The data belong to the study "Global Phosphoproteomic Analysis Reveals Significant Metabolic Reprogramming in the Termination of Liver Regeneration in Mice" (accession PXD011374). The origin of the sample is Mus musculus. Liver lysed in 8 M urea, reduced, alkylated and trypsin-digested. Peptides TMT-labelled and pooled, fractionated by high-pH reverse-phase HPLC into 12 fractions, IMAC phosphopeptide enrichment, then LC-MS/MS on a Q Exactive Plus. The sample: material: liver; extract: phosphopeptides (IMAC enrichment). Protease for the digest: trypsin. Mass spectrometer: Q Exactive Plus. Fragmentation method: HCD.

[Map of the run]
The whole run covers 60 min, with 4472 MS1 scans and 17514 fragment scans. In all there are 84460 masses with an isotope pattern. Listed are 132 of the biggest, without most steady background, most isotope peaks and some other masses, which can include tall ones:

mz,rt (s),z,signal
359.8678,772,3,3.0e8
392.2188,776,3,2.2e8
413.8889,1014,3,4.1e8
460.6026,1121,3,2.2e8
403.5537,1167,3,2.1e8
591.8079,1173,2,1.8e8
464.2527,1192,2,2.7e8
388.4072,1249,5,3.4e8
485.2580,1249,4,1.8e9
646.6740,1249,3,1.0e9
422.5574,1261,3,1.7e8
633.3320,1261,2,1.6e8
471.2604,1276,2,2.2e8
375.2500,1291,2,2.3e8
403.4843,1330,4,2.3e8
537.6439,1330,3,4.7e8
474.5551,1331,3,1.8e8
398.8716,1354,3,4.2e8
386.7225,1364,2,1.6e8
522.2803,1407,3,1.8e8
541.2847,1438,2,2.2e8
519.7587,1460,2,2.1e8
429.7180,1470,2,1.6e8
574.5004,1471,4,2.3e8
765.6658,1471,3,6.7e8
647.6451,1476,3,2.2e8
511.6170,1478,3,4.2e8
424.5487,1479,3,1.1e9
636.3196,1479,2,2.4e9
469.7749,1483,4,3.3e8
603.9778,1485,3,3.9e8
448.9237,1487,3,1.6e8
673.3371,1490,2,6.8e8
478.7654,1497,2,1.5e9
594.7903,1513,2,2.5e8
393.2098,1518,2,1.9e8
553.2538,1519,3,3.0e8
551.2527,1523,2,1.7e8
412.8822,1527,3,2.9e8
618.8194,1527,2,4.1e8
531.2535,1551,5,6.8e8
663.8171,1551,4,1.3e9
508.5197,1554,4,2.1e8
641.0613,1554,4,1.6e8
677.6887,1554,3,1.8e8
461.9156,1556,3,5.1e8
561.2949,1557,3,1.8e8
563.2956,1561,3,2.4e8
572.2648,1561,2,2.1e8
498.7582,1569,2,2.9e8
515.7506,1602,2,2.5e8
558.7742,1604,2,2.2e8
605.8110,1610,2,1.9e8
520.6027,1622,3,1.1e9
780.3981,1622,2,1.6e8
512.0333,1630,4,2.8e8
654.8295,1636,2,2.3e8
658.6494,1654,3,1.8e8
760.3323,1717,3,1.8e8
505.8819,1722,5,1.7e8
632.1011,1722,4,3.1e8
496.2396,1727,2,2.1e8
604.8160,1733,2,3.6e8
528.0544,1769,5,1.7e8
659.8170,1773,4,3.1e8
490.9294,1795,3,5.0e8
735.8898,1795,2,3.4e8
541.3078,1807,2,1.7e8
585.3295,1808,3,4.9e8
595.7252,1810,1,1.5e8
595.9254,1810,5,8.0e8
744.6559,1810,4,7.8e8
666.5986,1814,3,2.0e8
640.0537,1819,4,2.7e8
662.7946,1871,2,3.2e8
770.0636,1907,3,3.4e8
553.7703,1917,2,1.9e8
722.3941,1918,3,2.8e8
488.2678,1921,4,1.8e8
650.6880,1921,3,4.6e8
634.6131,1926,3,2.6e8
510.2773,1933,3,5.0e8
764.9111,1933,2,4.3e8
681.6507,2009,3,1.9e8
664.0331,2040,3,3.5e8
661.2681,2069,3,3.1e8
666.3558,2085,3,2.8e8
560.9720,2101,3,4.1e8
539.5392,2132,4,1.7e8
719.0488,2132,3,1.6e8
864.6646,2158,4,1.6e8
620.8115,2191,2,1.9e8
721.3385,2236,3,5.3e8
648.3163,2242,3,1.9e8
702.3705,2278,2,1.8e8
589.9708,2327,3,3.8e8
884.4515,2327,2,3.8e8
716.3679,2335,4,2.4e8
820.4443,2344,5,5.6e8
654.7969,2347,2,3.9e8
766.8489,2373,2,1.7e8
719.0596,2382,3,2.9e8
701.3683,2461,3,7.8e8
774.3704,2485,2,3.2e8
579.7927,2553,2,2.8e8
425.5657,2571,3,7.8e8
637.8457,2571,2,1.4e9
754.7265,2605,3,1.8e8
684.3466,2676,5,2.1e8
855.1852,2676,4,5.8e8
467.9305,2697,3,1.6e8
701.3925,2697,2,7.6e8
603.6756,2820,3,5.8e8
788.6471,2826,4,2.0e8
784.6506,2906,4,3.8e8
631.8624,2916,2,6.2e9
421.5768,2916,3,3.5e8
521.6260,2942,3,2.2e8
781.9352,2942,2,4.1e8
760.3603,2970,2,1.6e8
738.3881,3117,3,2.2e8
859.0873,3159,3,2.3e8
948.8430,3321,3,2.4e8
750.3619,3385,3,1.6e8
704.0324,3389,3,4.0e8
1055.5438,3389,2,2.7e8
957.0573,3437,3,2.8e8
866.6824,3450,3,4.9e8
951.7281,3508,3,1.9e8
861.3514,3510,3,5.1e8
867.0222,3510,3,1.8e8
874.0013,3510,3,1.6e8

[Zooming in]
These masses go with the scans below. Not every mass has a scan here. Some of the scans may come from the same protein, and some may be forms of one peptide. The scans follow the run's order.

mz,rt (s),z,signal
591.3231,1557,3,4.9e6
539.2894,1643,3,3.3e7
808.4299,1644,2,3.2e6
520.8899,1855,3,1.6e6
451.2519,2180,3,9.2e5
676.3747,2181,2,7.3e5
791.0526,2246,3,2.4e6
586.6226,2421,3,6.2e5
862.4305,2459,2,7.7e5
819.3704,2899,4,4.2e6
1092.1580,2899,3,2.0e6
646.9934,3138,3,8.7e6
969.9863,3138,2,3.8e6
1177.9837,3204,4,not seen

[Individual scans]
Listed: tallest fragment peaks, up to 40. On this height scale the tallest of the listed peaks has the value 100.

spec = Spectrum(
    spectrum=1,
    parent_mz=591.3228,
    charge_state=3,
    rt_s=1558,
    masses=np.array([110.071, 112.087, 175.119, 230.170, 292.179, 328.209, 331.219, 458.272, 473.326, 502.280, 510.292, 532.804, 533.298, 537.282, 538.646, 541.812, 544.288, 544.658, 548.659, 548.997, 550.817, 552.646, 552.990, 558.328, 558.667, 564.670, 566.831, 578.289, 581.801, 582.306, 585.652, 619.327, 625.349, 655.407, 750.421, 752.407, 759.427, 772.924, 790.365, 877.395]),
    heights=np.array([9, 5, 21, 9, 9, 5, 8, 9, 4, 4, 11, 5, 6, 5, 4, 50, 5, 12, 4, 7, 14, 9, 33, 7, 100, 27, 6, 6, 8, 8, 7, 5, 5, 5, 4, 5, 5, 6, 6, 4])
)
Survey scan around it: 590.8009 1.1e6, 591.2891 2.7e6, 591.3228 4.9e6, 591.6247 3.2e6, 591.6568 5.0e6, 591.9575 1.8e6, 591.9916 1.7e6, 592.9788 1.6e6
Best hit: (tmt)-RSS(ph)LPPNSPRPVR (35%); (tmt)-RS(ph)SLPPNSPRPVR (25%)
Explained peaks under the best match:
* 175.119 = y1
* 510.292 = y9^2
* 566.831 = y10^2
* 558.328 = y10-17^2
* 655.407 = b4-98
* 328.209 = b4-98^2
* 558.667 = precursor-98^3
* 585.652 = precursor-17^3
* 112.087 = imm. R-17
* 230.170 = cleaved tag

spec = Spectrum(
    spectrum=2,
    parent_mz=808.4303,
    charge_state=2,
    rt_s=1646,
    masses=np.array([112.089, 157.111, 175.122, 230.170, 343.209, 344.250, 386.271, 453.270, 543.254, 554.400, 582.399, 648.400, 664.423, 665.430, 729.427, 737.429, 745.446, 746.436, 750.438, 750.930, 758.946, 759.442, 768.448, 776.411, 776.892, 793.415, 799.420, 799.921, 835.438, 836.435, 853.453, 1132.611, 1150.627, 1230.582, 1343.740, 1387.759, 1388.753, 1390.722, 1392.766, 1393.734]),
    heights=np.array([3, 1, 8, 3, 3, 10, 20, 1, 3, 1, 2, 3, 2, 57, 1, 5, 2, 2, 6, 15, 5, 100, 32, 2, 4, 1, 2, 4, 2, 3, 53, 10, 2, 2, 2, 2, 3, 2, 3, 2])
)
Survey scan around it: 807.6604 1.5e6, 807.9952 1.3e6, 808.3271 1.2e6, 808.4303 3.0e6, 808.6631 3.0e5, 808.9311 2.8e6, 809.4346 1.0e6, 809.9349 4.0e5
Best hit: (tmt)-RPVT(ph)PPSQTPAR (90%)
Explained peaks:
* 175.122 = y1
* 343.209 = y3
* 853.453 = y8
* 1230.582 = y11
* 386.271 = b1
* 582.399 = b3
* 835.438 = y8-18
* 836.435 = y8-17
* 1132.611 = y11-98
* 665.430 = b4-98
* 554.400 = a3
* 759.442 = precursor-98^2
* 799.420 = precursor-18^2
* 799.921 = precursor-17^2
* 230.170 = cleaved tag

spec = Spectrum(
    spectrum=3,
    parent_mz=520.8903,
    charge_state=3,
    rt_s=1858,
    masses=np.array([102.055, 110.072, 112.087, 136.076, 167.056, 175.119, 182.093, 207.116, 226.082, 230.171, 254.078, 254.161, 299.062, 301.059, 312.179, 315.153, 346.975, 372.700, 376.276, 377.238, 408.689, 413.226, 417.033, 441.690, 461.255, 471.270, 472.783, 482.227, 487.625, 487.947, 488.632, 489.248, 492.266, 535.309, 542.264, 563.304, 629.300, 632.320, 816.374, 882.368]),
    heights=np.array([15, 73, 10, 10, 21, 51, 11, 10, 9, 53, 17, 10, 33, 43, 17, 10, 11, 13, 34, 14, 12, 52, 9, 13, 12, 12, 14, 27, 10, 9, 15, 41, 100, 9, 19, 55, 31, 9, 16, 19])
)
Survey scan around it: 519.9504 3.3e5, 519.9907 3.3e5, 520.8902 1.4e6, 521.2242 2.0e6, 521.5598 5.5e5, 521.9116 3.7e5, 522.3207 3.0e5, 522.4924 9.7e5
Best hit: (tmt)-FDASS(ph)DSETHR (55%); (tmt)-FDAS(ph)SDSETHR (45%)
Explained peaks under the best match:
* 175.119 = y1
* 312.179 = y2
* 413.226 = y3
* 207.116 = y3^2
* 542.264 = y4
* 629.300 = y5
* 315.153 = y5^2
* 377.238 = b1
* 492.266 = b2
* 563.304 = b3
* 632.320 = b4-18
* 535.309 = a3
* 102.055 = imm. E
* 110.072 = imm. H
* 112.087 = imm. R-17
* 230.171 = cleaved tag

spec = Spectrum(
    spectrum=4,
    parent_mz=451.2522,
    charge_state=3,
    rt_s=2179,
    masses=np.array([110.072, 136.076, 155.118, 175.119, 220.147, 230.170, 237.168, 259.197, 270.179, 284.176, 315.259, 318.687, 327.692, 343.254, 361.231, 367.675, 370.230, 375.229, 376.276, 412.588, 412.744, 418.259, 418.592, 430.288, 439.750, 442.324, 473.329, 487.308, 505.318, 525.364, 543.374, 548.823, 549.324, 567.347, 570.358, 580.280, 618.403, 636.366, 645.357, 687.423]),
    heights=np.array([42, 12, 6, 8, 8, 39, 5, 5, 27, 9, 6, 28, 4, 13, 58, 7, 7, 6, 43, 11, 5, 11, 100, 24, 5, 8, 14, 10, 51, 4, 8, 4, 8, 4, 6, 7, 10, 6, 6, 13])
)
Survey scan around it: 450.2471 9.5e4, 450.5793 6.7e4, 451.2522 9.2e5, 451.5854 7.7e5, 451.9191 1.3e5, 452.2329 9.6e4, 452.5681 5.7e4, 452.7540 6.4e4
Best hit: (tmt)-LSHS(ph)IEK(tmt) (99%)
Explained peaks:
* 376.276 = y1
* 505.318 = y2
* 618.403 = y3
* 343.254 = b1
* 430.288 = b2
* 567.347 = b3
* 284.176 = b3^2
* 367.675 = b4^2
* 487.308 = y2-18
* 687.423 = y4-98
* 412.744 = y5-98^2
* 636.366 = b4-98
* 318.687 = b4-98^2
* 375.229 = b5-98^2
* 439.750 = b6-98^2
* 315.259 = a1
* 418.592 = precursor-98^3
* 110.072 = imm. H
* 230.170 = cleaved tag

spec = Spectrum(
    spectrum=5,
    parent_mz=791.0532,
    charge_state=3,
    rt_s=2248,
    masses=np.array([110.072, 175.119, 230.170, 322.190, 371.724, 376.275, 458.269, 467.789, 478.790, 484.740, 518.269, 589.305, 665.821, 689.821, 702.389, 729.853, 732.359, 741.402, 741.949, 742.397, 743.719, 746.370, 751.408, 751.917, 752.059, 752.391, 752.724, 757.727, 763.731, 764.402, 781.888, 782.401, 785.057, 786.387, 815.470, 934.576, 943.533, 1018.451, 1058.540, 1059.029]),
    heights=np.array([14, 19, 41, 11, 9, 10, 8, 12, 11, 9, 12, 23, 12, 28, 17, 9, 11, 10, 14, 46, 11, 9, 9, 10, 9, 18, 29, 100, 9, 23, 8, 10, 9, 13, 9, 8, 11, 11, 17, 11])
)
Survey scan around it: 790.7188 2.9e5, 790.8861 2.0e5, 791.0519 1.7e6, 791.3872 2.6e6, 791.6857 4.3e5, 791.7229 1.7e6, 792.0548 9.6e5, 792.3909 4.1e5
Best hit: (tmt)-SRTS(ph)VQTEDDQLIAGQSAR (45%); (tmt)-S(ph)RTSVQTEDDQLIAGQSAR (35%); (tmt)-SRT(ph)SVQTEDDQLIAGQSAR (15%)
Explained peaks under the best match:
* 175.119 = y1
* 518.269 = y5
* 589.305 = y6
* 702.389 = y7
* 815.470 = y8
* 943.533 = y9
* 484.740 = b6^2
* 322.190 = b4-98^2
* 371.724 = b5-98^2
* 665.821 = b10-98^2
* 729.853 = b11-98^2
* 786.387 = b12-98^2
* 785.057 = precursor-18^3
* 230.170 = cleaved tag

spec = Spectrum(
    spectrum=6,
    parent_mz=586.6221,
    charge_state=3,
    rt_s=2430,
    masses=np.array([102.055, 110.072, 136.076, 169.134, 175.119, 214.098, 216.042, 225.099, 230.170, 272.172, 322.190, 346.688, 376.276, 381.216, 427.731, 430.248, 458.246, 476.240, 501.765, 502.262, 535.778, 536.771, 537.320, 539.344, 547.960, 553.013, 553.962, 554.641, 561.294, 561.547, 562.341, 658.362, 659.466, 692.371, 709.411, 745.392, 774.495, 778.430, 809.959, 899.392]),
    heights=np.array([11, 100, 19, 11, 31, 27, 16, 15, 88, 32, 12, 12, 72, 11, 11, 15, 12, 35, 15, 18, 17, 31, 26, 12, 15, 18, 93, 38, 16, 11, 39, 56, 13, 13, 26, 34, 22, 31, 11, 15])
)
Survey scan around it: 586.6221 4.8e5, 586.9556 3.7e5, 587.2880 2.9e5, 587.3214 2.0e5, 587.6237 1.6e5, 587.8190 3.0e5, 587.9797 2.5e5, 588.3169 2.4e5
Best hit: (tmt)-AEIDSHS(ph)FGEK(tmt) (99%)
Explained peaks:
* 376.276 = y1
* 562.341 = y3
* 709.411 = y4
* 430.248 = b2
* 658.362 = b4
* 745.392 = b5
* 778.430 = y5-98
* 458.246 = y6-98^2
* 501.765 = y7-98^2
* 476.240 = b7-98^2
* 553.962 = precursor-98^3
* 225.099 = SH internal
* 102.055 = imm. E
* 110.072 = imm. H
* 230.170 = cleaved tag
* 502.262 = y7-98^2 M+1

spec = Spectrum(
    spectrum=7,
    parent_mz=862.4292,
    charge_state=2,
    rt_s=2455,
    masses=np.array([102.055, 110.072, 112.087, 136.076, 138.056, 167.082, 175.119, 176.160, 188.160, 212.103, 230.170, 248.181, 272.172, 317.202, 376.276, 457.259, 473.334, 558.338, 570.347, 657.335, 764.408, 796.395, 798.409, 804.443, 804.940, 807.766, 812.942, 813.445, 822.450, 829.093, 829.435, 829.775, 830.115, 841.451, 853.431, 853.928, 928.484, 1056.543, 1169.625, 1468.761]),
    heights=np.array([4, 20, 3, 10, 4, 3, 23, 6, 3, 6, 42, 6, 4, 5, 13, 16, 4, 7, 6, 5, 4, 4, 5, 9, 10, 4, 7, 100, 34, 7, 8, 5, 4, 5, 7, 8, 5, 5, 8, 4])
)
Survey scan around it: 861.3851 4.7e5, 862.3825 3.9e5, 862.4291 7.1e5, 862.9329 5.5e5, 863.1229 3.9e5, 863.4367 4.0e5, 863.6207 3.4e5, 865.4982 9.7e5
Best hit: (tmt)-SGT(ph)IQSGPEGNLVR (85%)
Explained peaks:
* 175.119 = y1
* 558.338 = y5
* 841.451 = y8
* 928.484 = y9
* 1056.543 = y10
* 1169.625 = y11
* 317.202 = b1
* 457.259 = b3-98
* 570.347 = b4-98
* 813.445 = precursor-98^2
* 853.431 = precursor-18^2
* 853.928 = precursor-17^2
* 102.055 = imm. E
* 112.087 = imm. R-17
* 230.170 = cleaved tag

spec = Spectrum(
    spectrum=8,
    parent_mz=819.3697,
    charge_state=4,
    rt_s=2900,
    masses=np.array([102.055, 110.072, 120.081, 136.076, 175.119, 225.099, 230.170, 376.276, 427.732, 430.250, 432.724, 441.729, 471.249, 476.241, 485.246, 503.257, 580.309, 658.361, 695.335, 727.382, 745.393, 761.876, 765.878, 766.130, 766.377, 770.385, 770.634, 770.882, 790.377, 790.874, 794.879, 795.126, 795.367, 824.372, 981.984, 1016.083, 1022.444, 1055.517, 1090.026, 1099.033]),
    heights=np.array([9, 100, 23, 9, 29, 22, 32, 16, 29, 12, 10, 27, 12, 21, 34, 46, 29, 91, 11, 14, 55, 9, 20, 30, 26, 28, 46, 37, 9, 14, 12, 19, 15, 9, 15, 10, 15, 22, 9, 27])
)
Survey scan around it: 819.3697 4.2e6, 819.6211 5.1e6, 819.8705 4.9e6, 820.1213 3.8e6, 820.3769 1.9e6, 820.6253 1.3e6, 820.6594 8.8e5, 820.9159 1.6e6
Best hit: (tmt)-AEIDSHSFGEK(tmt)NS(ph)TLS(ph)EEDYIER (40%); (tmt)-AEIDSHS(ph)FGEK(tmt)NSTLS(ph)EEDYIER (30%); (tmt)-AEIDSHSFGEK(tmt)NST(ph)LS(ph)EEDYIER (15%)
Explained peaks under the best match:
* 175.119 = y1
* 580.309 = y4
* 695.335 = y5
* 824.372 = y6
* 430.250 = b2
* 658.361 = b4
* 745.393 = b5
* 441.729 = b6^2
* 485.246 = b7^2
* 1022.444 = y8-98
* 727.382 = b5-18
* 432.724 = b6-18^2
* 476.241 = b7-18^2
* 794.879 = precursor-98^4
* 225.099 = SH internal
* 102.055 = imm. E
* 110.072 = imm. H
* 120.081 = imm. F
* 136.076 = imm. Y
* 230.170 = cleaved tag
* 795.126 = precursor-98^4 M+1

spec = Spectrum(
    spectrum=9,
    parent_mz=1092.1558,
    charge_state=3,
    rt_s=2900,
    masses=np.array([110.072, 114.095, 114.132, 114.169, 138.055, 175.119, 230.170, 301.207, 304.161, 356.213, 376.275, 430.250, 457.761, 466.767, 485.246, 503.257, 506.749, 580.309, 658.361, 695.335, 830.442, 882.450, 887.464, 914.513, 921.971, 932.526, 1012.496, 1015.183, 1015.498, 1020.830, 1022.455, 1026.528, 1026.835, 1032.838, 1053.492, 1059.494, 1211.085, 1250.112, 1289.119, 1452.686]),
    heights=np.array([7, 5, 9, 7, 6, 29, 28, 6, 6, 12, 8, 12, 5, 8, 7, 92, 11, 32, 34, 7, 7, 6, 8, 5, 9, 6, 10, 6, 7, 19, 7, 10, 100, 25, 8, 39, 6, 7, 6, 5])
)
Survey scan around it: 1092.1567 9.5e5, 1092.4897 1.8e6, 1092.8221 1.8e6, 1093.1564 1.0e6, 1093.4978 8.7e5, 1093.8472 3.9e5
Best hit: (tmt)-AEIDSHSFGEK(tmt)NS(ph)TLS(ph)EEDYIER (80%); (tmt)-AEIDSHSFGEK(tmt)NS(ph)T(ph)LSEEDYIER (10%); (tmt)-AEIDSHSFGEK(tmt)NST(ph)LS(ph)EEDYIER (5%)
Explained peaks under the best match:
* 175.119 = y1
* 304.161 = y2
* 580.309 = y4
* 695.335 = y5
* 301.207 = b1
* 430.250 = b2
* 658.361 = b4
* 882.450 = b6
* 485.246 = b7^2
* 830.442 = b11^2
* 887.464 = b12^2
* 921.971 = b13-98^2
* 1059.494 = precursor-98^3
* 110.072 = imm. H
* 230.170 = cleaved tag

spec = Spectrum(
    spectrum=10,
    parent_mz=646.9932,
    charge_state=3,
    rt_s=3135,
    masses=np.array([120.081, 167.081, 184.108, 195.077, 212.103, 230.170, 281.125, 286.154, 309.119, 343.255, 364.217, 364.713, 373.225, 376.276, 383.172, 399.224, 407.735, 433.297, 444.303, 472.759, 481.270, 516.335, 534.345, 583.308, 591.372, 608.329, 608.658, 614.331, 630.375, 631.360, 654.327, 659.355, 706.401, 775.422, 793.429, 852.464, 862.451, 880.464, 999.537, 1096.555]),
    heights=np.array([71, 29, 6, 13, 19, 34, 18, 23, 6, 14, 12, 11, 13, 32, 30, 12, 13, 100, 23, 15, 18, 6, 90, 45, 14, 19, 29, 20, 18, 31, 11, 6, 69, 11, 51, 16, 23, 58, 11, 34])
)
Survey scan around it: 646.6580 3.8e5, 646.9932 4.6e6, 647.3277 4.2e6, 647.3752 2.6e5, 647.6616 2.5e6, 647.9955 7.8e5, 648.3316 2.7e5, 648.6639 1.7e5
Best hit: (tmt)-LTFDSSFS(ph)PNTGK(tmt) (99%)
Explained peaks:
* 376.276 = y1
* 433.297 = y2
* 534.345 = y3
* 373.225 = y5^2
* 343.255 = b1
* 444.303 = b2
* 591.372 = b3
* 706.401 = b4
* 793.429 = b5
* 880.464 = b6
* 516.335 = y3-18
* 630.375 = y4-18
* 631.360 = y4-17
* 364.217 = y5-18^2
* 364.713 = y5-17^2
* 407.735 = y6-98^2
* 481.270 = y7-98^2
* 775.422 = b5-18
* 862.451 = b6-18
* 1096.555 = b8-98
* 852.464 = a6
* 614.331 = precursor-98^3
* 184.108 = PN-28 internal
* 212.103 = PN internal
* 120.081 = imm. F
* 230.170 = cleaved tag

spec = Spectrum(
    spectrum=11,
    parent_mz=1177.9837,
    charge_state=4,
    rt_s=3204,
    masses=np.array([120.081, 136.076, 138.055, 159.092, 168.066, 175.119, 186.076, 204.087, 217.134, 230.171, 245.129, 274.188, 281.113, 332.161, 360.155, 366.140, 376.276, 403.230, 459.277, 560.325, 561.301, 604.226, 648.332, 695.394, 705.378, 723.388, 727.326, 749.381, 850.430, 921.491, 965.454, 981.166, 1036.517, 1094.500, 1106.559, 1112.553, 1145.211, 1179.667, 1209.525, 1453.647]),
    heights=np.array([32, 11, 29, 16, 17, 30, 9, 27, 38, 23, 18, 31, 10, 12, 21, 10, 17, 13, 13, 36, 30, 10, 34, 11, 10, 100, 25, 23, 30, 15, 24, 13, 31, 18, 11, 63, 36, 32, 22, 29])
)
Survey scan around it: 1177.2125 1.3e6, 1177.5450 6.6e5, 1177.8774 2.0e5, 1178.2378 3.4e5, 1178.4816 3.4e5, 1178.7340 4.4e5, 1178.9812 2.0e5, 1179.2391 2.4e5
Best hit: (tmt)-TQTYPTDWS(ph)DDESNNPFSSTDANGDSNPFDEDTTSGTEVR (20%); (tmt)-TQTYPTDWSDDESNNPFS(ph)STDANGDSNPFDEDTTSGTEVR (15%); (tmt)-TQTYPTDWSDDESNNPFSS(ph)TDANGDSNPFDEDTTSGTEVR (15%); (tmt)-TQTYPTDWSDDES(ph)NNPFSSTDANGDSNPFDEDTTSGTEVR (15%)
Explained peaks under the best match:
* 175.119 = y1
* 274.188 = y2
* 403.230 = y3
* 561.301 = y5
* 648.332 = y6
* 749.381 = y7
* 850.430 = y8
* 965.454 = y9
* 1094.500 = y10
* 1209.525 = y11
* 1453.647 = y13
* 727.326 = y13^2
* 459.277 = b2
* 560.325 = b3
* 723.388 = b4
* 921.491 = b6
* 1036.517 = b7
* 705.378 = b4-18
* 695.394 = a4
* 217.134 = PF-28 internal
* 245.129 = PF internal
* 332.161 = PFS internal
* 360.155 = PFD internal
* 604.226 = PFDED internal
* 120.081 = imm. F
* 136.076 = imm. Y
* 159.092 = imm. W
* 230.171 = cleaved tag

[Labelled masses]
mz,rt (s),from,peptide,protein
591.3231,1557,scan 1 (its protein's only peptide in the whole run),(tmt)-RSS(ph)LPPNSPRPVR (only a guess),"Dennd4a, if the peptide is right (rests on one peptide)"
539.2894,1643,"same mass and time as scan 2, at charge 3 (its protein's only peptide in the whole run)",(tmt)-RPVT(ph)PPSQTPAR,Tssc4 (rests on one peptide)
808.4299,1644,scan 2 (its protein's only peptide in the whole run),(tmt)-RPVT(ph)PPSQTPAR,Tssc4 (rests on one peptide)
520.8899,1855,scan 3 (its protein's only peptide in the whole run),(tmt)-FDASS(ph)DSETHR (site uncertain),Cep97 (rests on one peptide)
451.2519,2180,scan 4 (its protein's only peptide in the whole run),(tmt)-LSHS(ph)IEK(tmt),Rdh7 (rests on one peptide)
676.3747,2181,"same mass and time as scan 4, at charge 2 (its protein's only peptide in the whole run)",(tmt)-LSHS(ph)IEK(tmt),Rdh7 (rests on one peptide)
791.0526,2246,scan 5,(tmt)-SRTS(ph)VQTEDDQLIAGQSAR (site uncertain),Ctnna1 (or a close relative)
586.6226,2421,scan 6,(tmt)-AEIDSHS(ph)FGEK(tmt),Bnip3
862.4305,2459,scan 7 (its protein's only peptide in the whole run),(tmt)-SGT(ph)IQSGPEGNLVR,Lrrc8c (rests on one peptide)
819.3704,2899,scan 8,(tmt)-AEIDSHSFGEK(tmt)NS(ph)TLS(ph)EEDYIER (site uncertain),Bnip3
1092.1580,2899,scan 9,(tmt)-AEIDSHSFGEK(tmt)NS(ph)TLS(ph)EEDYIER (site uncertain),Bnip3
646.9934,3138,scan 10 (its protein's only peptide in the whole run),(tmt)-LTFDSSFS(ph)PNTGK(tmt),Vdac1 (rests on one peptide)
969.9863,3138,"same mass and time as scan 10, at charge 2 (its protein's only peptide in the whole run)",(tmt)-LTFDSSFS(ph)PNTGK(tmt),Vdac1 (rests on one peptide)
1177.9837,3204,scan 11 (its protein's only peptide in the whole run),(tmt)-TQTYPTDWS(ph)DDESNNPFSSTDANGDSNPFDEDTTSGTEVR (only a guess),"Pacsin2, if the peptide is right (rests on one peptide)"

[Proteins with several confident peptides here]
- Scans 6, 8 and 9: 2 peptides of BCL2/adenovirus E1B 19 kDa protein-interacting protein 3 (Bnip3, O55003). These scans cover residues 73-95 of its 187 residues.